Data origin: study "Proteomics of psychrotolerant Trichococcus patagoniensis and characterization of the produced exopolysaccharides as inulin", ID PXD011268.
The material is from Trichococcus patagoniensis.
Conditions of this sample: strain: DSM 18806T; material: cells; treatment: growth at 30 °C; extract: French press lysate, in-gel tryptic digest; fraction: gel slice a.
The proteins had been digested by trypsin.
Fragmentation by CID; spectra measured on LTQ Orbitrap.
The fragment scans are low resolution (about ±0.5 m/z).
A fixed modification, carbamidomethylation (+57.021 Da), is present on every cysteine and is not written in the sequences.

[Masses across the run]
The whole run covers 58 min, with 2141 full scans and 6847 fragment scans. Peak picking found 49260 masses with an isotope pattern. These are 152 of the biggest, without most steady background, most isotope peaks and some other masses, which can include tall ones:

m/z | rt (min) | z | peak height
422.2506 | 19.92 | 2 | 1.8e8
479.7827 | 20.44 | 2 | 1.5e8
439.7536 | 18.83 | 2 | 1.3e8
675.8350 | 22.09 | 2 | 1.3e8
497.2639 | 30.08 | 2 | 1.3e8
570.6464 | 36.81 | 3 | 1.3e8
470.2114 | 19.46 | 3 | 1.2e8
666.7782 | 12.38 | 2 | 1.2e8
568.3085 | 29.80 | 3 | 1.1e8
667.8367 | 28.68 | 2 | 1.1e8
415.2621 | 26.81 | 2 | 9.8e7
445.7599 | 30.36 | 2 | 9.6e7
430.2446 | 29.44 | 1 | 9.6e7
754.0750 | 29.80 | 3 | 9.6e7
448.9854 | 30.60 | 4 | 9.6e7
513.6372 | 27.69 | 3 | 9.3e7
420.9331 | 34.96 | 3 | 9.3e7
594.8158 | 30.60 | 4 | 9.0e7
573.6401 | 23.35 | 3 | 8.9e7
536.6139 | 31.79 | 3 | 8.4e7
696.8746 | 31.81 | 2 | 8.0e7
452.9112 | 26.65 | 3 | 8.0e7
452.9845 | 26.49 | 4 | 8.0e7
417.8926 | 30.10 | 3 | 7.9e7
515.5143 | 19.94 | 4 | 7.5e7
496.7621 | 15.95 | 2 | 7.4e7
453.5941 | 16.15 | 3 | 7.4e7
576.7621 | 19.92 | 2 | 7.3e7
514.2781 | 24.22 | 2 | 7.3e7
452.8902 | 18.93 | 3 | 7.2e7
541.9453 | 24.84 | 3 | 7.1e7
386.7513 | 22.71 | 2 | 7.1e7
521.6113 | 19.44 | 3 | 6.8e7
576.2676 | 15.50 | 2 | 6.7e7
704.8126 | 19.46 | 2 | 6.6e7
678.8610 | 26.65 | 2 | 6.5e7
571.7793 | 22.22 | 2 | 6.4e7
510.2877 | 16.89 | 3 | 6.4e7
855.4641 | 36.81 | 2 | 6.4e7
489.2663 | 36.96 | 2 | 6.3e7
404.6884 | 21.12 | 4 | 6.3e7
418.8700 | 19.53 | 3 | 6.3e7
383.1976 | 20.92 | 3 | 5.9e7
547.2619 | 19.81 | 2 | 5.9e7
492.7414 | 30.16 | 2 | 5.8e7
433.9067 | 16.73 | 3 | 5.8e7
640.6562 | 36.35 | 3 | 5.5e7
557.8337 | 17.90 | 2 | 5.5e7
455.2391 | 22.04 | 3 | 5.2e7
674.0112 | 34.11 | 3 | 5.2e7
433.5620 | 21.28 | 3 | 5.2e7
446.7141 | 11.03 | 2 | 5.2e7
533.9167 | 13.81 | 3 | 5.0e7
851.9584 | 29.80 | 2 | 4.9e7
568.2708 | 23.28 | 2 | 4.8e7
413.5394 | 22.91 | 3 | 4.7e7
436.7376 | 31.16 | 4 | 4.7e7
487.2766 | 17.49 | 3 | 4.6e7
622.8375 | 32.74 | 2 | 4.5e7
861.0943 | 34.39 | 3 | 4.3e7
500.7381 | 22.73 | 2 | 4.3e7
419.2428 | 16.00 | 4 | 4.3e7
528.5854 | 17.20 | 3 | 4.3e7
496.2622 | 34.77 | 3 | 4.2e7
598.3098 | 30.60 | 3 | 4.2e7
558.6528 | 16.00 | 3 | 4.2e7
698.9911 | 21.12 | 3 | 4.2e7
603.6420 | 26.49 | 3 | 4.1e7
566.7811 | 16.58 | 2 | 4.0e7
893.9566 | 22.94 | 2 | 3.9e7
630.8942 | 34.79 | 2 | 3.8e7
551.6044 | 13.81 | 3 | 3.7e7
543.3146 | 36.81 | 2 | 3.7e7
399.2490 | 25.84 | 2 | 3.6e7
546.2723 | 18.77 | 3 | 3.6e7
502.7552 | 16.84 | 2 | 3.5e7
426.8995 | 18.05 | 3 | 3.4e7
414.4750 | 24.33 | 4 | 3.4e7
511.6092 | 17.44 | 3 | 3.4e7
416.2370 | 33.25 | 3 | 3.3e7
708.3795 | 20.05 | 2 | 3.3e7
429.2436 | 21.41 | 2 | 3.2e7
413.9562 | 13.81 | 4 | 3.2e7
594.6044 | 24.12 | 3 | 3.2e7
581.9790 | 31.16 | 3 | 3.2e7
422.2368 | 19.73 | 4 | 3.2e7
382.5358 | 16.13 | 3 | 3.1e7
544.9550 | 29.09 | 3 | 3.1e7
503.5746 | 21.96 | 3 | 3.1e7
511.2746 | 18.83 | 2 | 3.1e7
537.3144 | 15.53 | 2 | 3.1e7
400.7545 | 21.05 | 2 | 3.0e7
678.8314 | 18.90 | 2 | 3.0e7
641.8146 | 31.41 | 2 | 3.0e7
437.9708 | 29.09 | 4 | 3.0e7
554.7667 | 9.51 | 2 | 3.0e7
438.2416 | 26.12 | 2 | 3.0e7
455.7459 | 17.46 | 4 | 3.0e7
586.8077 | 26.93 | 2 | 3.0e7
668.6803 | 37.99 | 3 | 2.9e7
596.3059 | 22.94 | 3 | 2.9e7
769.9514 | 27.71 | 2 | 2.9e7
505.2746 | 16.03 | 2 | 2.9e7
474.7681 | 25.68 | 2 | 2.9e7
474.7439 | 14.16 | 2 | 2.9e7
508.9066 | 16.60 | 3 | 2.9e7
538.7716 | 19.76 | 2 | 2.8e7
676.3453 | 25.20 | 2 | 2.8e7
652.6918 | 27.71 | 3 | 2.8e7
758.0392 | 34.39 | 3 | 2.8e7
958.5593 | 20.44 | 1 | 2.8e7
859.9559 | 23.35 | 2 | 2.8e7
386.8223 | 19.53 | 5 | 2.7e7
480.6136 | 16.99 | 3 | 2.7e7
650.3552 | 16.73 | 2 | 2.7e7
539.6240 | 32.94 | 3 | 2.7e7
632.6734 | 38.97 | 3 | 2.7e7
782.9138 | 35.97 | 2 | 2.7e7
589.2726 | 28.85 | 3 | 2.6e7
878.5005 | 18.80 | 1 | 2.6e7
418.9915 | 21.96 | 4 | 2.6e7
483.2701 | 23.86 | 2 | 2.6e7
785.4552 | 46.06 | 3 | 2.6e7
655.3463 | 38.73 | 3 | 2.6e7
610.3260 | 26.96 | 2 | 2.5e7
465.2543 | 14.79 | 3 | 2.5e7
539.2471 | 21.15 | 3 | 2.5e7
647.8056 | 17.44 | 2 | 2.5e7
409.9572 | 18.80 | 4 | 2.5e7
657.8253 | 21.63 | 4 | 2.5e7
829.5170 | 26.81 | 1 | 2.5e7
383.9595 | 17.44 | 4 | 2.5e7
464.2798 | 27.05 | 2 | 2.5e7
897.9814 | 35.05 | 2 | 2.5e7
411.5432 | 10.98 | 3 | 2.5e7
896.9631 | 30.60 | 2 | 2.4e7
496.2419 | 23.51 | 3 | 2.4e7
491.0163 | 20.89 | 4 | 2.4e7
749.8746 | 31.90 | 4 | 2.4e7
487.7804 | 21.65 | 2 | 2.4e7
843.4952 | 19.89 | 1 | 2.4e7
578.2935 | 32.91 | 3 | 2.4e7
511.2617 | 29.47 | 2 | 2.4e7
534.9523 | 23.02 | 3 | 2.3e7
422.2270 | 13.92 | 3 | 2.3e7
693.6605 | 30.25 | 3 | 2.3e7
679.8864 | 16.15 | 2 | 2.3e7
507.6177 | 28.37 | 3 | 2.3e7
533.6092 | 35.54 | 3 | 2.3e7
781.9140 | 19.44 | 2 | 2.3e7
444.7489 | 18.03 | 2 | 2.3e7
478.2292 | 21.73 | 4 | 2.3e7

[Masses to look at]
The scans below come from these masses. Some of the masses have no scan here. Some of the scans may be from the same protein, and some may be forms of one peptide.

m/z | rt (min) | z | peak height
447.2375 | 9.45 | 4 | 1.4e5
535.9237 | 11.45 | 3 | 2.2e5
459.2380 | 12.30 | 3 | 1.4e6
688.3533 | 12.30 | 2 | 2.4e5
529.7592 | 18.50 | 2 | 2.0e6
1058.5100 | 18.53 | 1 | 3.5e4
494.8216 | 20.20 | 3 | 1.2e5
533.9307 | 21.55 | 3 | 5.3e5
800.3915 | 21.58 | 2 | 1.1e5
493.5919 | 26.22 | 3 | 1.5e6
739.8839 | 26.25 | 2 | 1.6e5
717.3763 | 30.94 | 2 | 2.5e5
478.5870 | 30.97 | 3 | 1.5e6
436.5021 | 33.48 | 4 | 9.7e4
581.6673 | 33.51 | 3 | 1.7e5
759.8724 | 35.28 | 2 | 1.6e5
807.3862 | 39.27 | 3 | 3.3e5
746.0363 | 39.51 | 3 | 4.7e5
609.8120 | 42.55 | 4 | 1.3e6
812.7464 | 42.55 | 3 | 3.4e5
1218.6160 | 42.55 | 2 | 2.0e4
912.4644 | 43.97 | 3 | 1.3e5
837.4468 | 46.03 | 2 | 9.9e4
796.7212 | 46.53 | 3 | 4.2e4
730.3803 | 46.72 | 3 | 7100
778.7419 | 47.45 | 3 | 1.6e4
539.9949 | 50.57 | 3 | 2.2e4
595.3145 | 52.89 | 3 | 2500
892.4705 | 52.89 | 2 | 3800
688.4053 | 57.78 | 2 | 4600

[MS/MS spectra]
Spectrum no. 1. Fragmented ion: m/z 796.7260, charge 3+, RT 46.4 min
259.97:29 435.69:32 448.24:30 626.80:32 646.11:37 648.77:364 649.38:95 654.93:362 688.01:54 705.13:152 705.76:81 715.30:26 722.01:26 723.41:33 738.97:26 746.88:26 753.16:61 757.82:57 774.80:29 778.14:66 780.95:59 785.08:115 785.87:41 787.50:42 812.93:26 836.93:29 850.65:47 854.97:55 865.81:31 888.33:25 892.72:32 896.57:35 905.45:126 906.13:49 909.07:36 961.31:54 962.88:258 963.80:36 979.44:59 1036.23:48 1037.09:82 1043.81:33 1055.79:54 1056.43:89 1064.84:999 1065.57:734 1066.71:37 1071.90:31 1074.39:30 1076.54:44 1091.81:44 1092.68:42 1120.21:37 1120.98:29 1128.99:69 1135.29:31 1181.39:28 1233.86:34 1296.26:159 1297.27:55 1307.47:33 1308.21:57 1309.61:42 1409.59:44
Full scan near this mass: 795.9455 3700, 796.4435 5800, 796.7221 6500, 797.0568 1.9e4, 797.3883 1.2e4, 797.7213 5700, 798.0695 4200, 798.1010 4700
Peptide matches:
1. MQGFDTLWLPGMDHAGIATQAK (prob. 90%)
Source protein: Valine--tRNA ligase (valS, A0A2T5IR62)
Identified fragments:
259.97 29 b2
435.69 32 none
448.24 30 none
626.80 32 none
646.11 37 none
648.77 364 y13²⁺
649.38 95 none
654.93 362 none
688.01 54 y7
705.13 152 y14²⁺
705.76 81 none
715.30 26 none
722.01 26 none
723.41 33 none
738.97 26 none
746.88 26 none
753.16 61 none
757.82 57 none
774.80 29 none
778.14 66 none
780.95 59 none
785.08 115 none
785.87 41 none
787.50 42 none
812.93 26 none
836.93 29 none
850.65 47 b15²⁺
854.97 55 none
865.81 31 none
888.33 25 none
892.72 32 none
896.57 35 none
905.45 126 y17²⁺
906.13 49 none
909.07 36 none
961.31 54 none
962.88 258 y18²⁺
963.80 36 none
979.44 59 none
1036.23 48 y19²⁺
1037.09 82 none
1043.81 33 none
1055.79 54 none
1056.43 89 y20-NH3²⁺ or y20-H2O²⁺
1064.84 999 y20²⁺
1065.57 734 none
1066.71 37 none
1071.90 31 none
1074.39 30 none
1076.54 44 none
1091.81 44 none
1092.68 42 none
1120.21 37 none
1120.98 29 none
1128.99 69 y21²⁺
1135.29 31 none
1181.39 28 none
1233.86 34 none
1296.26 159 y13
1297.27 55 y13 M+1
1307.47 33 none
1308.21 57 none
1309.61 42 none
1409.59 44 y14

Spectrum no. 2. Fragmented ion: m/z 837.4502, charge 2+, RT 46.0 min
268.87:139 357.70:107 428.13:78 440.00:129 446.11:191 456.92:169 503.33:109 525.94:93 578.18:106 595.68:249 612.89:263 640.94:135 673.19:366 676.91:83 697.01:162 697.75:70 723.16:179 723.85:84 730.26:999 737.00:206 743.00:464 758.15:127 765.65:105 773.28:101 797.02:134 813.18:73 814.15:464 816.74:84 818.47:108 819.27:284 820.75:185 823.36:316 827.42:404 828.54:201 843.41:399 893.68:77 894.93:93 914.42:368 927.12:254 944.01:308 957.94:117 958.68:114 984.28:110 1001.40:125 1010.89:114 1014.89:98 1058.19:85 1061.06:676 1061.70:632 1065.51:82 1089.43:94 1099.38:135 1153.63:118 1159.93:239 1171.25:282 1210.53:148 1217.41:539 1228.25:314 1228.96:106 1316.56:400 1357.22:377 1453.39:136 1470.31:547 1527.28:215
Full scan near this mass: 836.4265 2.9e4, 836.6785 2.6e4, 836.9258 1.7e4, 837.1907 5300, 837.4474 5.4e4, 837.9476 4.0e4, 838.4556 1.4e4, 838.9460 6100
Peptide matches:
1. NNEVGVFALGGLGEIGK (prob. 99%)
Source protein: Ribonuclease J (rnj, A0A2T5IRA8)
Identified fragments:
268.87 139 none
357.70 107 b3
428.13 78 y4-H2O
440.00 129 b4-NH3
446.11 191 y4
456.92 169 b4
503.33 109 none
525.94 93 none
578.18 106 none
595.68 249 none
612.89 263 b6
640.94 135 none
673.19 366 y7
676.91 83 none
697.01 162 none
697.75 70 none
723.16 179 y15²⁺
723.85 84 none
730.26 999 y8
737.00 206 none
743.00 464 b7-NH3
758.15 127 none
765.65 105 none
773.28 101 none
797.02 134 none
813.18 73 b8-H2O
814.15 464 b8-NH3
816.74 84 none
818.47 108 none
819.27 284 none
820.75 185 none
823.36 316 none
827.42 404 none
828.54 201 none
843.41 399 y9
893.68 77 none
894.93 93 none
914.42 368 y10
927.12 254 b9-NH3
944.01 308 b9
957.94 117 none
958.68 114 none
984.28 110 b10-NH3
1001.40 125 b10
1010.89 114 none
1014.89 98 none
1058.19 85 b11
1061.06 676 none
1061.70 632 none
1065.51 82 none
1089.43 94 none
1099.38 135 none
1153.63 118 none
1159.93 239 none
1171.25 282 b12
1210.53 148 none
1217.41 539 y13
1228.25 314 b13
1228.96 106 none
1316.56 400 y14
1357.22 377 b14
1453.39 136 b15-NH3
1470.31 547 b15
1527.28 215 none

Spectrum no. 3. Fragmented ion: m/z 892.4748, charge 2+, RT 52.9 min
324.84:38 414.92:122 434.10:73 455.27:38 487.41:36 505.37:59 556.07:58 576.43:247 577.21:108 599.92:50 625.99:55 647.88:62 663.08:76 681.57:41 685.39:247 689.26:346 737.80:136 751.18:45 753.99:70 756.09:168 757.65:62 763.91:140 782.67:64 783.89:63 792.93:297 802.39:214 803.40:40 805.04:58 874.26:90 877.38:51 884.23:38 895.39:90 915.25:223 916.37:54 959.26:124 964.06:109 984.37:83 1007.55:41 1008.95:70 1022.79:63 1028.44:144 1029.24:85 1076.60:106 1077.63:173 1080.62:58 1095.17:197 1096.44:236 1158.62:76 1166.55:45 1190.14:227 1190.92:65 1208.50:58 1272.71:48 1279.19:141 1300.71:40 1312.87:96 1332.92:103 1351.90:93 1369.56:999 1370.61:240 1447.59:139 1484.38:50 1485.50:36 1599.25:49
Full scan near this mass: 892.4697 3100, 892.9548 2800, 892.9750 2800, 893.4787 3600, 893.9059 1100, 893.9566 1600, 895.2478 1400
Peptide matches:
1. EGLDPDELLLLAASAEK (prob. 99%)
Source protein: Copper-exporting P-type ATPase (C8U37_1256, A0A2T5IAT8)
Identified fragments:
324.84 38 none
414.92 122 b4
434.10 73 y4
455.27 38 none
487.41 36 none
505.37 59 none
556.07 58 none
576.43 247 none
577.21 108 none
599.92 50 none
625.99 55 none
647.88 62 none
663.08 76 none
681.57 41 none
685.39 247 y13²⁺
689.26 346 y7
737.80 136 none
751.18 45 none
753.99 70 none
756.09 168 b7
757.65 62 none
763.91 140 none
782.67 64 none
783.89 63 none
792.93 297 none
802.39 214 y8
803.40 40 y8 M+1
805.04 58 none
874.26 90 none
877.38 51 none
884.23 38 none
895.39 90 none
915.25 223 y9
916.37 54 y9 M+1
959.26 124 none
964.06 109 none
984.37 83 none
1007.55 41 none
1008.95 70 none
1022.79 63 none
1028.44 144 y10
1029.24 85 none
1076.60 106 none
1077.63 173 none
1080.62 58 none
1095.17 197 b10
1096.44 236 none
1158.62 76 none
1166.55 45 none
1190.14 227 none
1190.92 65 none
1208.50 58 b11
1272.71 48 y12
1279.19 141 none
1300.71 40 none
1312.87 96 none
1332.92 103 none
1351.90 93 none
1369.56 999 y13
1370.61 240 y13 M+1
1447.59 139 none
1484.38 50 none
1485.50 36 none
1599.25 49 none

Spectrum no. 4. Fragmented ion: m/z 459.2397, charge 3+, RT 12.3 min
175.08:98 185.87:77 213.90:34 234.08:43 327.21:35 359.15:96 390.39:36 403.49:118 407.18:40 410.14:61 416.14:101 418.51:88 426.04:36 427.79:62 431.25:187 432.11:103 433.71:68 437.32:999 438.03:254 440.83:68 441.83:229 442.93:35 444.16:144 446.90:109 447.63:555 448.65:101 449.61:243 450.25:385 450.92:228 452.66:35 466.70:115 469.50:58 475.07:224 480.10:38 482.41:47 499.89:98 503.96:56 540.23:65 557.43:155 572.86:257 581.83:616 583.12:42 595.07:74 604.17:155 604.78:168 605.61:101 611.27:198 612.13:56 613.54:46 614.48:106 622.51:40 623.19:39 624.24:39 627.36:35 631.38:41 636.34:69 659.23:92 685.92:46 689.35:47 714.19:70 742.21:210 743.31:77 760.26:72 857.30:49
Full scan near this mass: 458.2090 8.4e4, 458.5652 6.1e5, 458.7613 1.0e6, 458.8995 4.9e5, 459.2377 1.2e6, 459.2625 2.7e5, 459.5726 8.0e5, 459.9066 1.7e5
Peptide matches:
1. NVRAEM(ox)NTPLSK (prob. 99%)
Source protein: Valine--tRNA ligase (valS, A0A2T5IR62)
Identified fragments:
175.08 98 none
185.87 77 none
213.90 34 none
234.08 43 y2
327.21 35 none
359.15 96 b6²⁺
390.39 36 none
403.49 118 none
407.18 40 none
410.14 61 none
416.14 101 b7²⁺
418.51 88 none
426.04 36 none
427.79 62 none
431.25 187 none
432.11 103 none
433.71 68 none
437.32 999 none
438.03 254 none
440.83 68 none
441.83 229 none
442.93 35 none
444.16 144 y4
446.90 109 none
447.63 555 none
448.65 101 none
449.61 243 none
450.25 385 none
450.92 228 none
452.66 35 none
466.70 115 b8²⁺
469.50 58 none
475.07 224 none
480.10 38 none
482.41 47 none
499.89 98 none
503.96 56 y9²⁺
540.23 65 none
557.43 155 none
572.86 257 y10-H2O²⁺
581.83 616 y10²⁺
583.12 42 none
595.07 74 none
604.17 155 none
604.78 168 none
605.61 101 none
611.27 198 none
612.13 56 none
613.54 46 none
614.48 106 none
622.51 40 none
623.19 39 none
624.24 39 none
627.36 35 none
631.38 41 y11²⁺
636.34 69 none
659.23 92 y6
685.92 46 none
689.35 47 none
714.19 70 none
742.21 210 none
743.31 77 none
760.26 72 none
857.30 49 none

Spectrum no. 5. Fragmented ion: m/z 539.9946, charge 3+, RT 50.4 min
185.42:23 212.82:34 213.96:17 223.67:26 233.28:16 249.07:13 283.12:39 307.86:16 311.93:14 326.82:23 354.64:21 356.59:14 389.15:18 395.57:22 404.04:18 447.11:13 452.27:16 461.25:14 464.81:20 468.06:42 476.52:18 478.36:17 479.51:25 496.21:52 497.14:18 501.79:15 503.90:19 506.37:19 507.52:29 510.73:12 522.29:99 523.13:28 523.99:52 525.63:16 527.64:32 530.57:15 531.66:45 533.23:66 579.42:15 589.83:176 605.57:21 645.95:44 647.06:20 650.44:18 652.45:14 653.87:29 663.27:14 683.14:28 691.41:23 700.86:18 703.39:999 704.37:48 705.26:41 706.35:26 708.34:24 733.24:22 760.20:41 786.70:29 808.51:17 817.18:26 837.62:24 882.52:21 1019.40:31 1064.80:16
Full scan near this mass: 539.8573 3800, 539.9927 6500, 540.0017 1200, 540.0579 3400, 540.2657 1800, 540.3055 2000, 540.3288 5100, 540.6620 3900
Peptide matches:
1. VINLLLEAGAAVIHGK (prob. 90%)
Source protein: Ribonuclease J (rnj, A0A2T5IRA8)
Identified fragments:
185.42 23 none
212.82 34 none
213.96 17 none
223.67 26 none
233.28 16 none
249.07 13 none
283.12 39 none
307.86 16 none
311.93 14 none
326.82 23 none
354.64 21 none
356.59 14 none
389.15 18 none
395.57 22 none
404.04 18 none
447.11 13 none
452.27 16 none
461.25 14 none
464.81 20 none
468.06 42 none
476.52 18 none
478.36 17 none
479.51 25 none
496.21 52 none
497.14 18 none
501.79 15 none
503.90 19 none
506.37 19 none
507.52 29 none
510.73 12 none
522.29 99 none
523.13 28 none
523.99 52 none
525.63 16 none
527.64 32 none
530.57 15 none
531.66 45 none
533.23 66 none
579.42 15 none
589.83 176 y12²⁺
605.57 21 none
645.95 44 none
647.06 20 none
650.44 18 none
652.45 14 none
653.87 29 none
663.27 14 none
683.14 28 none
691.41 23 none
700.86 18 none
703.39 999 y14²⁺
704.37 48 none
705.26 41 none
706.35 26 none
708.34 24 none
733.24 22 none
760.20 41 y15²⁺
786.70 29 none
808.51 17 none
817.18 26 none
837.62 24 none
882.52 21 none
1019.40 31 none
1064.80 16 none

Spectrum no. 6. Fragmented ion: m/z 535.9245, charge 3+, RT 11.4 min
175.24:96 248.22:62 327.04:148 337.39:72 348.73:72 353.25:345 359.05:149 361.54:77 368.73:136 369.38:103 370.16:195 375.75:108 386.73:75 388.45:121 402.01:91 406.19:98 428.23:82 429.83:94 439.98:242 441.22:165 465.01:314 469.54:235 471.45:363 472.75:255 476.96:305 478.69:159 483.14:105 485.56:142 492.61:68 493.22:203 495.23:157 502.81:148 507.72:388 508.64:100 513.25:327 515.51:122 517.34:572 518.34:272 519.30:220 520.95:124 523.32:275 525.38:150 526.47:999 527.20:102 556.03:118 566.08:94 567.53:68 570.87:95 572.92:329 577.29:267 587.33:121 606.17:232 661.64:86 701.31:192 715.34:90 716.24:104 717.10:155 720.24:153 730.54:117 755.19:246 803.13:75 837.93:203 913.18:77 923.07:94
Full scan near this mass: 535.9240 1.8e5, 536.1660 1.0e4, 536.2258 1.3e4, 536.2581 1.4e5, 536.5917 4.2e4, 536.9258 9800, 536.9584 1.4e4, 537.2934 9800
Peptide matches: unidentified

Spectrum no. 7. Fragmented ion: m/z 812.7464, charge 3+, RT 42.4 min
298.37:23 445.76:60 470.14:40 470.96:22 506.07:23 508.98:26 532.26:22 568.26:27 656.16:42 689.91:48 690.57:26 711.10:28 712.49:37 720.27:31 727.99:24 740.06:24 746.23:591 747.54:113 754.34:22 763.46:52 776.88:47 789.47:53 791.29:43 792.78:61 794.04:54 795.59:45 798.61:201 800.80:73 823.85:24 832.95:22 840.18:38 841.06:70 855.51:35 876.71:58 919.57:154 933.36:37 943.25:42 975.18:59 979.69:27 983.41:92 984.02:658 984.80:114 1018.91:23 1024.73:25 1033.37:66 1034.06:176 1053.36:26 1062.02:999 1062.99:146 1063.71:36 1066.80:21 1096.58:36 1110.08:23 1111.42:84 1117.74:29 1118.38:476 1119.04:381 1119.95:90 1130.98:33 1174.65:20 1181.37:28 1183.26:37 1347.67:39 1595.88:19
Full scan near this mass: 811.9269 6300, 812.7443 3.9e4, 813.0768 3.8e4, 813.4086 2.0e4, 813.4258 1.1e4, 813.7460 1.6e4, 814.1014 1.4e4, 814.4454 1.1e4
Peptide matches:
1. AELGVEEITFSLVGDDDEKNKK (prob. 99%)
Source protein: Peptide/nickel transport system substrate-binding protein/oligopeptide transport system substrate-binding protein (C8U37_10839, A0A2T5IKX0)
Identified fragments:
298.37 23 none
445.76 60 none
470.14 40 b5
470.96 22 none
506.07 23 none
508.98 26 none
532.26 22 none
568.26 27 none
656.16 42 none
689.91 48 none
690.57 26 none
711.10 28 none
712.49 37 none
720.27 31 none
727.99 24 none
740.06 24 none
746.23 591 y20³⁺
747.54 113 y13²⁺
754.34 22 none
763.46 52 none
776.88 47 none
789.47 53 none
791.29 43 none
792.78 61 none
794.04 54 none
795.59 45 none
798.61 201 y14²⁺
800.80 73 none
823.85 24 none
832.95 22 none
840.18 38 none
841.06 70 none
855.51 35 none
876.71 58 none
919.57 154 y16²⁺
933.36 37 none
943.25 42 none
975.18 59 none
979.69 27 none
983.41 92 none
984.02 658 y17²⁺
984.80 114 none
1018.91 23 none
1024.73 25 none
1033.37 66 none
1034.06 176 none
1053.36 26 none
1062.02 999 y19²⁺
1062.99 146 none
1063.71 36 none
1066.80 21 none
1096.58 36 none
1110.08 23 none
1111.42 84 none
1117.74 29 none
1118.38 476 y20²⁺
1119.04 381 none
1119.95 90 none
1130.98 33 none
1174.65 20 none
1181.37 28 none
1183.26 37 y21²⁺
1347.67 39 y12
1595.88 19 y14

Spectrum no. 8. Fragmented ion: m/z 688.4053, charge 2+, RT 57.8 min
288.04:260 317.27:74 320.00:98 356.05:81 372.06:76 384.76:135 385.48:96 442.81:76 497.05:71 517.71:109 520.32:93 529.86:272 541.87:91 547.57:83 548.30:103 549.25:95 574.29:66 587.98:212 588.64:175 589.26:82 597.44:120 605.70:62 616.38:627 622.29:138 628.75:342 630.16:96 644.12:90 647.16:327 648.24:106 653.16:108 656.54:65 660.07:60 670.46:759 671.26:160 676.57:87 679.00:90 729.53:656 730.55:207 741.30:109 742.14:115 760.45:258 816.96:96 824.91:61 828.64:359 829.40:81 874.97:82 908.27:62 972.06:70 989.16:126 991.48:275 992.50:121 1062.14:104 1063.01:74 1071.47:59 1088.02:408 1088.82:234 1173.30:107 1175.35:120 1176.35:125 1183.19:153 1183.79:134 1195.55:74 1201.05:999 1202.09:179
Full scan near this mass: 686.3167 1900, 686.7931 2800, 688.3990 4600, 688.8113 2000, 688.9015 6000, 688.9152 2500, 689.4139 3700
Peptide matches:
1. SILAYVLDNVLR (prob. 99%)
Source protein: Valine--tRNA ligase (valS, A0A2T5IR62)
Identified fragments:
288.04 260 y2
317.27 74 none
320.00 98 none
356.05 81 none
372.06 76 none
384.76 135 none
385.48 96 b4
442.81 76 none
497.05 71 none
517.71 109 none
520.32 93 a5
529.86 272 none
541.87 91 none
547.57 83 none
548.30 103 b5
549.25 95 none
574.29 66 none
587.98 212 none
588.64 175 y10²⁺
589.26 82 none
597.44 120 none
605.70 62 none
616.38 627 y5
622.29 138 none
628.75 342 none
630.16 96 none
644.12 90 none
647.16 327 b6
648.24 106 b6 M+1
653.16 108 none
656.54 65 none
660.07 60 none
670.46 759 none
671.26 160 none
676.57 87 none
679.00 90 none
729.53 656 y6
730.55 207 y6 M+1
741.30 109 none
742.14 115 none
760.45 258 b7
816.96 96 none
824.91 61 none
828.64 359 y7
829.40 81 none
874.97 82 none
908.27 62 none
972.06 70 none
989.16 126 none
991.48 275 y8
992.50 121 y8 M+1
1062.14 104 none
1063.01 74 none
1071.47 59 b10-NH3
1088.02 408 none
1088.82 234 none
1173.30 107 none
1175.35 120 none
1176.35 125 none
1183.19 153 none
1183.79 134 b11-H2O
1195.55 74 none
1201.05 999 none
1202.09 179 none

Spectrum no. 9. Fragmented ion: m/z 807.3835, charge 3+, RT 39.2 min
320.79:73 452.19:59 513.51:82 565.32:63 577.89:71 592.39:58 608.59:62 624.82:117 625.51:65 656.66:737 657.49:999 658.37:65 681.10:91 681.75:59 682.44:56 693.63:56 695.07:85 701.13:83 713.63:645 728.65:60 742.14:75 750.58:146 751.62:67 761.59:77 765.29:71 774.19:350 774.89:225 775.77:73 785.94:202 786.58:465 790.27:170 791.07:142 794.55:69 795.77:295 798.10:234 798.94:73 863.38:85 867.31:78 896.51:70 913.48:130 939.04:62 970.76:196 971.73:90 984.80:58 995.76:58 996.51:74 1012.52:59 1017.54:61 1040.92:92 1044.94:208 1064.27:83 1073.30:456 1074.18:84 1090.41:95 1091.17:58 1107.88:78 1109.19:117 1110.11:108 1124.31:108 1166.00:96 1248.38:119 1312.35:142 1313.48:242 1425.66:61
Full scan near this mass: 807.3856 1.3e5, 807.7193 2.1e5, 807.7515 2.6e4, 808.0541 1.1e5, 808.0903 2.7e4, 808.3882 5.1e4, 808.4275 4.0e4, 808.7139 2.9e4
Peptide matches:
1. M(ox)QGFDTLWLPGM(ox)DHAGIATQAK (prob. 90%)
Source protein: Valine--tRNA ligase (valS, A0A2T5IR62)
Identified fragments:
320.79 73 none
452.19 59 a4
513.51 82 none
565.32 63 none
577.89 71 none
592.39 58 none
608.59 62 y12²⁺
624.82 117 none
625.51 65 none
656.66 737 y13²⁺
657.49 999 none
658.37 65 none
681.10 91 none
681.75 59 none
682.44 56 none
693.63 56 none
695.07 85 none
701.13 83 none
713.63 645 y14²⁺
728.65 60 none
742.14 75 none
750.58 146 none
751.62 67 none
761.59 77 none
765.29 71 none
774.19 350 none
774.89 225 none
775.77 73 none
785.94 202 none
786.58 465 none
790.27 170 none
791.07 142 none
794.55 69 none
795.77 295 none
798.10 234 none
798.94 73 none
863.38 85 y16²⁺
867.31 78 none
896.51 70 y9
913.48 130 y17²⁺
939.04 62 none
970.76 196 y18²⁺
971.73 90 none
984.80 58 none
995.76 58 none
996.51 74 none
1012.52 59 none
1017.54 61 none
1040.92 92 none
1044.94 208 y19²⁺
1064.27 83 none
1073.30 456 y20²⁺
1074.18 84 none
1090.41 95 b9-H2O
1091.17 58 none
1107.88 78 none
1109.19 117 none
1110.11 108 none
1124.31 108 none
1166.00 96 none
1248.38 119 none
1312.35 142 none
1313.48 242 none
1425.66 61 y14

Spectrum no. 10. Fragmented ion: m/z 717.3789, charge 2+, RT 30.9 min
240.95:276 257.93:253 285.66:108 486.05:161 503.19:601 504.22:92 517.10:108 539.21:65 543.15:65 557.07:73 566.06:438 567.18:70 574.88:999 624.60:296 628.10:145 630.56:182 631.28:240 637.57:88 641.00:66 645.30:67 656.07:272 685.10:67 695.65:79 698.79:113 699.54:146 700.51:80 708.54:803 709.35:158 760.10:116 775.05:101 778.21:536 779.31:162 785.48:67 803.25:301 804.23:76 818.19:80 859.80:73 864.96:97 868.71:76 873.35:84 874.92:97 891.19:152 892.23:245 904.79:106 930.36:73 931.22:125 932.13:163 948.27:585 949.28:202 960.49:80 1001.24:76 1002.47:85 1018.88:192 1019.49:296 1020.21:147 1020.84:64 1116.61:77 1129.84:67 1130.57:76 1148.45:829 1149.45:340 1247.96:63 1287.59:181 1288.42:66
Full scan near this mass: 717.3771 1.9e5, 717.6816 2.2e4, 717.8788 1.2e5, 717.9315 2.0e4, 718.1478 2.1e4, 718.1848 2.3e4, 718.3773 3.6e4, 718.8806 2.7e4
Peptide matches:
1. WVEAGLFKPSGDK (prob. 99%)
Source protein: Valine--tRNA ligase (valS, A0A2T5IR62)
Identified fragments:
240.95 276 none
257.93 253 a2
285.66 108 none
486.05 161 b4
503.19 601 y5
504.22 92 y5 M+1
517.10 108 none
539.21 65 none
543.15 65 b5
557.07 73 none
566.06 438 none
567.18 70 none
574.88 999 y11²⁺
624.60 296 none
628.10 145 none
630.56 182 none
631.28 240 y6
637.57 88 none
641.00 66 none
645.30 67 none
656.07 272 b6
685.10 67 none
695.65 79 none
698.79 113 none
699.54 146 none
700.51 80 none
708.54 803 p-H2O²⁺
709.35 158 none
760.10 116 none
775.05 101 none
778.21 536 y7
779.31 162 y7 M+1
785.48 67 none
803.25 301 b7
804.23 76 b7 M+1
818.19 80 none
859.80 73 none
864.96 97 none
868.71 76 none
873.35 84 y8-H2O
874.92 97 none
891.19 152 y8
892.23 245 none
904.79 106 none
930.36 73 y9-H2O
931.22 125 b8
932.13 163 none
948.27 585 y9
949.28 202 y9 M+1
960.49 80 none
1001.24 76 none
1002.47 85 y10-NH3
1018.88 192 none
1019.49 296 y10
1020.21 147 none
1020.84 64 none
1116.61 77 none
1129.84 67 none
1130.57 76 y11-H2O
1148.45 829 y11
1149.45 340 y11 M+1
1247.96 63 none
1287.59 181 b12
1288.42 66 b12 M+1

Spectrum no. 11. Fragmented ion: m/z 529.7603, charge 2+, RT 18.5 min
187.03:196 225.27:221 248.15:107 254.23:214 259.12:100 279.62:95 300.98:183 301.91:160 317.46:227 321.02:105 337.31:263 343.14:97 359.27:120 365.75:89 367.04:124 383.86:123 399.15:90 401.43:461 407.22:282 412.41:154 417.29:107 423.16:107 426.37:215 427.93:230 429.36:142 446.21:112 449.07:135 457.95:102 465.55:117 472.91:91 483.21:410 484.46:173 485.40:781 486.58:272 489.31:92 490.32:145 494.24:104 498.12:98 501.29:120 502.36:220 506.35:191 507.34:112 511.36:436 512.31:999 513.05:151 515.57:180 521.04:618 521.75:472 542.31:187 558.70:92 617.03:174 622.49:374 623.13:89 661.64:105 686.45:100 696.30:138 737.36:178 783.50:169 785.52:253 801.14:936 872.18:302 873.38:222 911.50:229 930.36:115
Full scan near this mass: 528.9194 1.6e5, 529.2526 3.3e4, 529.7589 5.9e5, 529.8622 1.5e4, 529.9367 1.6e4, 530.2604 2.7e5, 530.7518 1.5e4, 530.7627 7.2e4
Peptide matches:
1. WADLM(ox)AAHK (prob. 95%)
Source protein: Peptide/nickel transport system substrate-binding protein/oligopeptide transport system substrate-binding protein (C8U37_10839, A0A2T5IKX0)
Identified fragments:
187.03 196 none
225.27 221 none
248.15 107 none
254.23 214 none
259.12 100 none
279.62 95 none
300.98 183 none
301.91 160 none
317.46 227 none
321.02 105 none
337.31 263 none
343.14 97 none
359.27 120 none
365.75 89 none
367.04 124 none
383.86 123 none
399.15 90 none
401.43 461 y7²⁺
407.22 282 none
412.41 154 none
417.29 107 none
423.16 107 none
426.37 215 y4
427.93 230 none
429.36 142 none
446.21 112 none
449.07 135 none
457.95 102 none
465.55 117 none
472.91 91 none
483.21 410 none
484.46 173 none
485.40 781 none
486.58 272 none
489.31 92 none
490.32 145 none
494.24 104 none
498.12 98 none
501.29 120 none
502.36 220 none
506.35 191 none
507.34 112 none
511.36 436 none
512.31 999 none
513.05 151 none
515.57 180 none
521.04 618 p-H2O²⁺
521.75 472 none
542.31 187 none
558.70 92 none
617.03 174 none
622.49 374 none
623.13 89 none
661.64 105 none
686.45 100 y6
696.30 138 none
737.36 178 none
783.50 169 none
785.52 253 none
801.14 936 y7
872.18 302 y8
873.38 222 none
911.50 229 none
930.36 115 none

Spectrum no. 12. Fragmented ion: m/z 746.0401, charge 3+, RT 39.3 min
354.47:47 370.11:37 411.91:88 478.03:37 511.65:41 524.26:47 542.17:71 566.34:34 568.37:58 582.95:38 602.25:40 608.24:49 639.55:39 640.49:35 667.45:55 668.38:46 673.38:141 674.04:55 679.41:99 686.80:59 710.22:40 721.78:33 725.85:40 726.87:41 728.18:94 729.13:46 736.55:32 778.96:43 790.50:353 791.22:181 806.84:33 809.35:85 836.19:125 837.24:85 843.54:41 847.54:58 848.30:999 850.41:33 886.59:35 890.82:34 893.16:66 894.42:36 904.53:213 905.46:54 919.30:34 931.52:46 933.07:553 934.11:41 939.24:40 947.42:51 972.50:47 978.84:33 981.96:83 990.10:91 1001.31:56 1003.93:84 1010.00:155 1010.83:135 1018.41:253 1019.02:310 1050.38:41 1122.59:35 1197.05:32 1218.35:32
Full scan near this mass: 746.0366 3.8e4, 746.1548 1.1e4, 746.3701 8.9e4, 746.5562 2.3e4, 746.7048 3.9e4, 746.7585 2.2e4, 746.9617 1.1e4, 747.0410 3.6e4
Peptide matches:
1. SLGNGIDPM(ox)DVVEKYGADALR (prob. 99%)
Source protein: Valine--tRNA ligase (valS, A0A2T5IR62)
Identified fragments:
354.47 47 none
370.11 37 none
411.91 88 none
478.03 37 none
511.65 41 none
524.26 47 b6-H2O
542.17 71 b6
566.34 34 none
568.37 58 none
582.95 38 none
602.25 40 none
608.24 49 none
639.55 39 none
640.49 35 none
667.45 55 none
668.38 46 none
673.38 141 none
674.04 55 none
679.41 99 y19³⁺
686.80 59 none
710.22 40 none
721.78 33 none
725.85 40 none
726.87 41 none
728.18 94 none
729.13 46 none
736.55 32 none
778.96 43 none
790.50 353 y14²⁺
791.22 181 none
806.84 33 none
809.35 85 b15-NH3²⁺ or b15-H2O²⁺
836.19 125 none
837.24 85 none
843.54 41 none
847.54 58 none
848.30 999 y15²⁺
850.41 33 none
886.59 35 none
890.82 34 none
893.16 66 none
894.42 36 none
904.53 213 y16²⁺
905.46 54 none
919.30 34 none
931.52 46 none
933.07 553 y17²⁺
934.11 41 none
939.24 40 none
947.42 51 none
972.50 47 none
978.84 33 none
981.96 83 none
990.10 91 y18²⁺
1001.31 56 none
1003.93 84 none
1010.00 155 none
1010.83 135 none
1018.41 253 y19²⁺
1019.02 310 none
1050.38 41 none
1122.59 35 none
1197.05 32 none
1218.35 32 none

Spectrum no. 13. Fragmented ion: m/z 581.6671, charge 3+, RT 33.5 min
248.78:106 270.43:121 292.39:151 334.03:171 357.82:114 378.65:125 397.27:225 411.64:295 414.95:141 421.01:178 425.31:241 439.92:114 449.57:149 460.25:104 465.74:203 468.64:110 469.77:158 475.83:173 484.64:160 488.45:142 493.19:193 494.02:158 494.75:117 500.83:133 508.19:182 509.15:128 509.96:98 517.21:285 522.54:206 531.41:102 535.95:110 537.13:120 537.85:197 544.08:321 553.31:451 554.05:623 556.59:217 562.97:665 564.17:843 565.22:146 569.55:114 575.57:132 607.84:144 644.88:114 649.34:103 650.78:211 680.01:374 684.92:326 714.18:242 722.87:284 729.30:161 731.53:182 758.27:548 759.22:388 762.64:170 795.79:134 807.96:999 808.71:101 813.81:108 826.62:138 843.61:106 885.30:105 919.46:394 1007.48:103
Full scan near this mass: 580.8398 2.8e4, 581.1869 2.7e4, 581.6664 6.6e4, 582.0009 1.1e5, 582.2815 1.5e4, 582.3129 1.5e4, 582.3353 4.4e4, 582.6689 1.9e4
Peptide matches:
1. KVFVGLYEKDLIYR (prob. 95%)
Source protein: Valine--tRNA ligase (valS, A0A2T5IR62)
Identified fragments:
248.78 106 none
270.43 121 none
292.39 151 none
334.03 171 none
357.82 114 none
378.65 125 none
397.27 225 none
411.64 295 none
414.95 141 none
421.01 178 none
425.31 241 none
439.92 114 none
449.57 149 none
460.25 104 b8-H2O²⁺ or y7-H2O²⁺
465.74 203 none
468.64 110 none
469.77 158 none
475.83 173 none
484.64 160 none
488.45 142 none
493.19 193 none
494.02 158 none
494.75 117 none
500.83 133 none
508.19 182 none
509.15 128 none
509.96 98 none
517.21 285 none
522.54 206 none
531.41 102 none
535.95 110 none
537.13 120 none
537.85 197 none
544.08 321 none
553.31 451 none
554.05 623 none
556.59 217 none
562.97 665 none
564.17 843 none
565.22 146 none
569.55 114 none
575.57 132 none
607.84 144 none
644.88 114 b6
649.34 103 none
650.78 211 none
680.01 374 none
684.92 326 none
714.18 242 none
722.87 284 none
729.30 161 none
731.53 182 none
758.27 548 none
759.22 388 none
762.64 170 none
795.79 134 none
807.96 999 y6 or b7
808.71 101 none
813.81 108 none
826.62 138 none
843.61 106 none
885.30 105 none
919.46 394 none
1007.48 103 none

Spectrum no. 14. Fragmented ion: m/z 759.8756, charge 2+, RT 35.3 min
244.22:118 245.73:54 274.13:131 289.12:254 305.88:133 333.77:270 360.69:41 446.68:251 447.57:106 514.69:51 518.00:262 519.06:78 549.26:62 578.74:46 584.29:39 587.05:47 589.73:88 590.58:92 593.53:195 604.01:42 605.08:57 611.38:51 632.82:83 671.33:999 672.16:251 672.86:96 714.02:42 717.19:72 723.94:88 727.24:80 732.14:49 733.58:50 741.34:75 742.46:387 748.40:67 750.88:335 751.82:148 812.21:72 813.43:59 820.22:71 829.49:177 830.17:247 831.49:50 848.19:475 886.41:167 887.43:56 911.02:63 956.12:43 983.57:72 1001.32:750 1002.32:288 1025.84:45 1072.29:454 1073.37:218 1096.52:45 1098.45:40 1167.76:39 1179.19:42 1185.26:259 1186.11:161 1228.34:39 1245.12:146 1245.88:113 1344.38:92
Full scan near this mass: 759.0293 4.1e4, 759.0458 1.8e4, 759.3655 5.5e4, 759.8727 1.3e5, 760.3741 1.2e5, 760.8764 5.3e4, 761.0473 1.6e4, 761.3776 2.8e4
Peptide matches:
1. WFLAN(deam)GSAPGQDVR (prob. 98%)
Source protein: Valine--tRNA ligase (valS, A0A2T5IR62)
Identified fragments:
244.22 118 none
245.73 54 none
274.13 131 y2
289.12 254 none
305.88 133 a2
333.77 270 b2
360.69 41 none
446.68 251 none
447.57 106 none
514.69 51 none
518.00 262 b4
519.06 78 b4 M+1
549.26 62 none
578.74 46 none
584.29 39 none
587.05 47 none
589.73 88 none
590.58 92 none
593.53 195 y12²⁺
604.01 42 none
605.08 57 a5
611.38 51 none
632.82 83 none
671.33 999 y6
672.16 251 none
672.86 96 none
714.02 42 none
717.19 72 none
723.94 88 none
727.24 80 none
732.14 49 none
733.58 50 none
741.34 75 none
742.46 387 y7
748.40 67 none
750.88 335 p-H2O²⁺
751.82 148 none
812.21 72 y8-NH3
813.43 59 none
820.22 71 a8
829.49 177 y8
830.17 247 b8-H2O
831.49 50 none
848.19 475 b8
886.41 167 y9
887.43 56 y9 M+1
911.02 63 none
956.12 43 none
983.57 72 none
1001.32 750 y10
1002.32 288 none
1025.84 45 none
1072.29 454 y11
1073.37 218 y11 M+1
1096.52 45 none
1098.45 40 none
1167.76 39 none
1179.19 42 none
1185.26 259 y12
1186.11 161 y12 M+1
1228.34 39 b12-NH3
1245.12 146 none
1245.88 113 none
1344.38 92 b13

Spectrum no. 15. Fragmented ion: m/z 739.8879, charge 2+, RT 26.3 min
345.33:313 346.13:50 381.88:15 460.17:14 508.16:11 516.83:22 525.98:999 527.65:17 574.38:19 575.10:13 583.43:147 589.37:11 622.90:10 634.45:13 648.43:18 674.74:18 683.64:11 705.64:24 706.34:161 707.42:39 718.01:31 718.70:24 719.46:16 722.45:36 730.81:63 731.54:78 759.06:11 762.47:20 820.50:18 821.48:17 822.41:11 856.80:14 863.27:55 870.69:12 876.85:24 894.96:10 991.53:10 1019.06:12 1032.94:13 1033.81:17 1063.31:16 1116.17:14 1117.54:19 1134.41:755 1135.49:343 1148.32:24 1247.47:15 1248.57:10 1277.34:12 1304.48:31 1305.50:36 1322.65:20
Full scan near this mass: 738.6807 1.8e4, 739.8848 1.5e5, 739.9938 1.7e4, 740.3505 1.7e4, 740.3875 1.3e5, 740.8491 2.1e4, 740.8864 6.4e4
Peptide matches:
1. LAEDGLTRYDLGR (prob. 99%)
Source protein: Valine--tRNA ligase (valS, A0A2T5IR62)
Identified fragments:
345.33 313 y3
346.13 50 none
381.88 15 none
460.17 14 none
508.16 11 none
516.83 22 y9-H2O²⁺
525.98 999 y9²⁺
527.65 17 none
574.38 19 none
575.10 13 none
583.43 147 y10²⁺
589.37 11 none
622.90 10 none
634.45 13 none
648.43 18 none
674.74 18 none
683.64 11 none
705.64 24 none
706.34 161 none
707.42 39 none
718.01 31 none
718.70 24 none
719.46 16 none
722.45 36 none
730.81 63 p-H2O²⁺
731.54 78 none
759.06 11 none
762.47 20 y6-NH3
820.50 18 none
821.48 17 none
822.41 11 none
856.80 14 none
863.27 55 y7-NH3
870.69 12 none
876.85 24 none
894.96 10 none
991.53 10 none
1019.06 12 none
1032.94 13 none
1033.81 17 none
1063.31 16 none
1116.17 14 none
1117.54 19 none
1134.41 755 b10
1135.49 343 b10 M+1
1148.32 24 y10-NH3
1247.47 15 none
1248.57 10 none
1277.34 12 none
1304.48 31 b12
1305.50 36 none
1322.65 20 none

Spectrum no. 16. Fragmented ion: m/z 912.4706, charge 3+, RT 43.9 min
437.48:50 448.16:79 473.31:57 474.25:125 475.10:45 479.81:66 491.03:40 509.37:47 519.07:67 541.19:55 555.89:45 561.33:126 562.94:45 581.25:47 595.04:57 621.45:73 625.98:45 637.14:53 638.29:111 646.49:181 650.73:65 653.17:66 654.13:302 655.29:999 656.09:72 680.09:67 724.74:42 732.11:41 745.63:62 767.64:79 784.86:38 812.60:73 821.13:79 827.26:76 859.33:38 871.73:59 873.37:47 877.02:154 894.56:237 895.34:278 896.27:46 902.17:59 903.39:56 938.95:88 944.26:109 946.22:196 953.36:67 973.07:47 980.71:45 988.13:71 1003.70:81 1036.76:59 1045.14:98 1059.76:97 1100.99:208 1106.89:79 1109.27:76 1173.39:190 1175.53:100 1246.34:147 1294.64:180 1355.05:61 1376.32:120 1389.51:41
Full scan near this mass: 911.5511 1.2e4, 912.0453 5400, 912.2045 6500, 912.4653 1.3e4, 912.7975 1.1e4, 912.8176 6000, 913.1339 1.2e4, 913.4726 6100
Peptide matches:
1. ETSTVVNLFQQESVDNAQVTGELVK (prob. 90%)
Source protein: Peptide/nickel transport system substrate-binding protein/oligopeptide transport system substrate-binding protein (C8U37_10839, A0A2T5IKX0)
Identified fragments:
437.48 50 none
448.16 79 none
473.31 57 none
474.25 125 none
475.10 45 none
479.81 66 none
491.03 40 none
509.37 47 none
519.07 67 none
541.19 55 none
555.89 45 none
561.33 126 none
562.94 45 none
581.25 47 none
595.04 57 none
621.45 73 none
625.98 45 none
637.14 53 none
638.29 111 none
646.49 181 none
650.73 65 none
653.17 66 none
654.13 302 none
655.29 999 none
656.09 72 none
680.09 67 none
724.74 42 none
732.11 41 b13²⁺
745.63 62 none
767.64 79 none
784.86 38 none
812.60 73 none
821.13 79 none
827.26 76 b8-NH3
859.33 38 none
871.73 59 none
873.37 47 y8
877.02 154 none
894.56 237 none
895.34 278 none
896.27 46 none
902.17 59 none
903.39 56 none
938.95 88 none
944.26 109 y9
946.22 196 y17²⁺
953.36 67 none
973.07 47 none
980.71 45 none
988.13 71 none
1003.70 81 none
1036.76 59 none
1045.14 98 b19²⁺
1059.76 97 y19²⁺
1100.99 208 y20-NH3²⁺ or y20-H2O²⁺
1106.89 79 none
1109.27 76 none
1173.39 190 y11
1175.53 100 none
1246.34 147 none
1294.64 180 y24-H2O²⁺ or b24²⁺
1355.05 61 none
1376.32 120 b12
1389.51 41 none

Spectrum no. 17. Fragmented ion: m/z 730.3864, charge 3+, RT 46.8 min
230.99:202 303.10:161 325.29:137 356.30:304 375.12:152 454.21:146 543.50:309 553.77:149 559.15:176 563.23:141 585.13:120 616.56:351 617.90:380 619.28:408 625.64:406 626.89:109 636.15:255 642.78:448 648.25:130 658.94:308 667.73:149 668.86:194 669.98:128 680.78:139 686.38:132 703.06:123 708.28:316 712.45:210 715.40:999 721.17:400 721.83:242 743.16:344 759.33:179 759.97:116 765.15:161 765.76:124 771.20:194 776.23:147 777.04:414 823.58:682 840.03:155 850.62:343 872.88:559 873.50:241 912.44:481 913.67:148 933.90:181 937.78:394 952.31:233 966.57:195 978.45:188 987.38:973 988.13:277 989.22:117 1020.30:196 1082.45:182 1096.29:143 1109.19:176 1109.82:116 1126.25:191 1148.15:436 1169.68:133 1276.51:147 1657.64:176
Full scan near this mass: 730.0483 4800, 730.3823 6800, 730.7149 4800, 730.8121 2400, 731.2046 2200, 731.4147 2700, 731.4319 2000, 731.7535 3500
Peptide matches:
1. TITKVTDLFEKFEFGEAGR as its M+1 isotope (prob. 99%)
Source protein: Valine--tRNA ligase (valS, A0A2T5IR62)
Identified fragments:
230.99 202 none
303.10 161 y3
325.29 137 none
356.30 304 none
375.12 152 none
454.21 146 none
543.50 309 b5
553.77 149 none
559.15 176 none
563.23 141 none
585.13 120 y10²⁺
616.56 351 none
617.90 380 none
619.28 408 none
625.64 406 none
626.89 109 none
636.15 255 y6
642.78 448 none
648.25 130 none
658.94 308 y11²⁺ or y17³⁺
667.73 149 none
668.86 194 none
669.98 128 none
680.78 139 none
686.38 132 none
703.06 123 none
708.28 316 none
712.45 210 b12²⁺
715.40 999 y12²⁺
721.17 400 none
721.83 242 none
743.16 344 none
759.33 179 b7
759.97 116 none
765.15 161 y7
765.76 124 none
771.20 194 none
776.23 147 none
777.04 414 b13²⁺
823.58 682 y14²⁺
840.03 155 none
850.62 343 b14²⁺
872.88 559 y15²⁺
873.50 241 none
912.44 481 y8
913.67 148 none
933.90 181 none
937.78 394 none
952.31 233 none
966.57 195 none
978.45 188 none
987.38 973 y17²⁺
988.13 277 none
989.22 117 none
1020.30 196 none
1082.45 182 none
1096.29 143 none
1109.19 176 none
1109.82 116 none
1126.25 191 none
1148.15 436 none
1169.68 133 y10
1276.51 147 none
1657.64 176 none

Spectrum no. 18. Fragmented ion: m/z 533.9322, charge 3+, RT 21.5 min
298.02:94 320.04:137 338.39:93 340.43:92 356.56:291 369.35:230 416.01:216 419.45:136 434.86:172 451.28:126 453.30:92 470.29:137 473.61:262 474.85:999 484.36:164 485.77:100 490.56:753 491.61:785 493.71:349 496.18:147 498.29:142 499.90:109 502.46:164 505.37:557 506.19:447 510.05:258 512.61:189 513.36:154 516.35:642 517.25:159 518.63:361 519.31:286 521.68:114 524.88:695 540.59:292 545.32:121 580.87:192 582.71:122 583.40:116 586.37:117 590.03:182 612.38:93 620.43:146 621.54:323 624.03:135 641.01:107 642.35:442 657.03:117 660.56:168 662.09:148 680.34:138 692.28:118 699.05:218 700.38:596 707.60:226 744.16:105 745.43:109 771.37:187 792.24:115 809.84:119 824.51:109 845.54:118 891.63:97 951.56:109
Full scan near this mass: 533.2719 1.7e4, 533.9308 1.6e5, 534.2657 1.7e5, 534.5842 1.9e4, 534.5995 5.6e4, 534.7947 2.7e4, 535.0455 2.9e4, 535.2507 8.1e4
Peptide matches:
1. RAGSFTANDVYVDGK (prob. 90%)
Source protein: Ribonuclease J (rnj, A0A2T5IRA8)
Identified fragments:
298.02 94 none
320.04 137 none
338.39 93 none
340.43 92 none
356.56 291 none
369.35 230 none
416.01 216 none
419.45 136 none
434.86 172 none
451.28 126 none
453.30 92 none
470.29 137 none
473.61 262 none
474.85 999 none
484.36 164 none
485.77 100 none
490.56 753 y9²⁺
491.61 785 none
493.71 349 none
496.18 147 none
498.29 142 none
499.90 109 none
502.46 164 none
505.37 557 none
506.19 447 none
510.05 258 none
512.61 189 none
513.36 154 none
516.35 642 none
517.25 159 none
518.63 361 none
519.31 286 b5
521.68 114 none
524.88 695 none
540.59 292 none
545.32 121 none
580.87 192 none
582.71 122 none
583.40 116 none
586.37 117 none
590.03 182 none
612.38 93 none
620.43 146 b6
621.54 323 none
624.03 135 none
641.01 107 none
642.35 442 none
657.03 117 none
660.56 168 none
662.09 148 none
680.34 138 y6
692.28 118 none
699.05 218 b13²⁺
700.38 596 none
707.60 226 none
744.16 105 none
745.43 109 none
771.37 187 none
792.24 115 none
809.84 119 none
824.51 109 none
845.54 118 none
891.63 97 none
951.56 109 none

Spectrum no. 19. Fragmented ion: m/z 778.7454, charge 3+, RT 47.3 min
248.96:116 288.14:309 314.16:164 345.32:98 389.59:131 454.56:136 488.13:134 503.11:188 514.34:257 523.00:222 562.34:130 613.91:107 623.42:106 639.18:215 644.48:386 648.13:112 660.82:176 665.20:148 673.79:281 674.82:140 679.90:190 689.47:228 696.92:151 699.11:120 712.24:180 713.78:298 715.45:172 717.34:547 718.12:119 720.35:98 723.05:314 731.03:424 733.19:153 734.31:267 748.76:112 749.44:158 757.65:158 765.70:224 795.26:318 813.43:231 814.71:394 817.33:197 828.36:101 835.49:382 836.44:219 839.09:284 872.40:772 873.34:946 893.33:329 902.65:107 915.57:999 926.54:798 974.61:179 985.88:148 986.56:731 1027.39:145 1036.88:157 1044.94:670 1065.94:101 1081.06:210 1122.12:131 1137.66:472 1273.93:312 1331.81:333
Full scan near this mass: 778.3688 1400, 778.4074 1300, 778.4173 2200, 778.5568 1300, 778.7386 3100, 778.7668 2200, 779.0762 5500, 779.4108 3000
Peptide matches:
1. LIM(ox)EDAAIIPLYQEAETQLR as its M+1 isotope (prob. 75%)
Source protein: Peptide/nickel transport system substrate-binding protein/oligopeptide transport system substrate-binding protein (C8U37_10839, A0A2T5IKX0), if the peptide is right
Identified fragments:
248.96 116 none
288.14 309 y2
314.16 164 none
345.32 98 none
389.59 131 none
454.56 136 none
488.13 134 none
503.11 188 b4
514.34 257 none
523.00 222 none
562.34 130 none
613.91 107 none
623.42 106 none
639.18 215 none
644.48 386 none
648.13 112 none
660.82 176 none
665.20 148 none
673.79 281 none
674.82 140 none
679.90 190 none
689.47 228 b6
696.92 151 none
699.11 120 none
712.24 180 none
713.78 298 none
715.45 172 none
717.34 547 y6
718.12 119 none
720.35 98 none
723.05 314 none
731.03 424 y12²⁺
733.19 153 none
734.31 267 none
748.76 112 none
749.44 158 none
757.65 158 none
765.70 224 none
795.26 318 none
813.43 231 none
814.71 394 none
817.33 197 none
828.36 101 y7-H2O
835.49 382 b15-H2O²⁺
836.44 219 none
839.09 284 none
872.40 772 none
873.34 946 b8
893.33 329 none
902.65 107 none
915.57 999 none
926.54 798 none
974.61 179 y8
985.88 148 none
986.56 731 b9
1027.39 145 none
1036.88 157 none
1044.94 670 none
1065.94 101 none
1081.06 210 none
1122.12 131 none
1137.66 472 y9
1273.93 312 none
1331.81 333 none

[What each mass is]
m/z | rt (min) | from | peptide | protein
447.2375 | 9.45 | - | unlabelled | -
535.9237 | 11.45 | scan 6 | unlabelled | -
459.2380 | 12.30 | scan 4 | NVRAEM(ox)NTPLSK | valS
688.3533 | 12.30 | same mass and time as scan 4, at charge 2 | NVRAEM(ox)NTPLSK | valS
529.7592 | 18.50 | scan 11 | WADLM(ox)AAHK | Peptide/nickel transport system substrate-binding protein/oligopeptide transport system substrate-binding protein (A0A2T5IKX0)
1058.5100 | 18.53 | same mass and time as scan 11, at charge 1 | WADLM(ox)AAHK | Peptide/nickel transport system substrate-binding protein/oligopeptide transport system substrate-binding protein (A0A2T5IKX0)
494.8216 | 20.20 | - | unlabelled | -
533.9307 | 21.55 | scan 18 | RAGSFTANDVYVDGK | rnj
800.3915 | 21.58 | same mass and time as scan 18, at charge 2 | RAGSFTANDVYVDGK | rnj
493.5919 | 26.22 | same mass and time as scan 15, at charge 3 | LAEDGLTRYDLGR | valS
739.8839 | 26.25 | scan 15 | LAEDGLTRYDLGR | valS
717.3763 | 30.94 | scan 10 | WVEAGLFKPSGDK | valS
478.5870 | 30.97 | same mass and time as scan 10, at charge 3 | WVEAGLFKPSGDK | valS
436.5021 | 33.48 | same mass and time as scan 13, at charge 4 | KVFVGLYEKDLIYR | valS
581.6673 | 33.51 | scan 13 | KVFVGLYEKDLIYR | valS
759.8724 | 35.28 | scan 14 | WFLAN(deam)GSAPGQDVR | valS
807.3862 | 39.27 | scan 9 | M(ox)QGFDTLWLPGM(ox)DHAGIATQAK | valS
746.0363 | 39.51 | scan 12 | SLGNGIDPM(ox)DVVEKYGADALR | valS
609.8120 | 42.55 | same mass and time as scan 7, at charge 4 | AELGVEEITFSLVGDDDEKNKK | Peptide/nickel transport system substrate-binding protein/oligopeptide transport system substrate-binding protein (A0A2T5IKX0)
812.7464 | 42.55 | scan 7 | AELGVEEITFSLVGDDDEKNKK | Peptide/nickel transport system substrate-binding protein/oligopeptide transport system substrate-binding protein (A0A2T5IKX0)
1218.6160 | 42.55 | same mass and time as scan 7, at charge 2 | AELGVEEITFSLVGDDDEKNKK | Peptide/nickel transport system substrate-binding protein/oligopeptide transport system substrate-binding protein (A0A2T5IKX0)
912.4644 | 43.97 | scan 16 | ETSTVVNLFQQESVDNAQVTGELVK | Peptide/nickel transport system substrate-binding protein/oligopeptide transport system substrate-binding protein (A0A2T5IKX0)
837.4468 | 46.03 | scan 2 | NNEVGVFALGGLGEIGK | rnj
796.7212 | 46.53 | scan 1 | MQGFDTLWLPGMDHAGIATQAK | valS
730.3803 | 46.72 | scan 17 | TITKVTDLFEKFEFGEAGR as its M+1 isotope | valS
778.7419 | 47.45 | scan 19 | LIM(ox)EDAAIIPLYQEAETQLR as its M+1 isotope (uncertain) | Peptide/nickel transport system substrate-binding protein/oligopeptide transport system substrate-binding protein (A0A2T5IKX0), if the peptide is right
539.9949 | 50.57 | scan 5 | VINLLLEAGAAVIHGK | rnj
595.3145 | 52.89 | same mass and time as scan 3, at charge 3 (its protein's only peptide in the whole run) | EGLDPDELLLLAASAEK | Copper-exporting P-type ATPase (A0A2T5IAT8) (rests on one peptide)
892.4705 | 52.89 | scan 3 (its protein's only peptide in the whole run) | EGLDPDELLLLAASAEK | Copper-exporting P-type ATPase (A0A2T5IAT8) (rests on one peptide)
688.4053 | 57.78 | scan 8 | SILAYVLDNVLR | valS

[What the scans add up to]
- Scans 1, 4, 8, 9, 10, 12, 13, 14, 15 and 17: 9 peptides of Valine--tRNA ligase (valS, A0A2T5IR62). These scans cover residues 24-36, 74-95, 100-112, 160-173, 528-562, 617-635, 670-681 and 738-749 of its 882 residues.
- Scans 2, 5 and 18: 3 peptides of Ribonuclease J (rnj, A0A2T5IRA8). These scans cover residues 7-23, 346-361 and 433-447 of its 558 residues.
- Scans 7, 11 and 16: 3 peptides of Peptide/nickel transport system substrate-binding protein/oligopeptide transport system substrate-binding protein (C8U37_10839, A0A2T5IKX0). These scans cover residues 258-282, 382-403 and 496-504 of its 549 residues. Scan 19 may belong here too.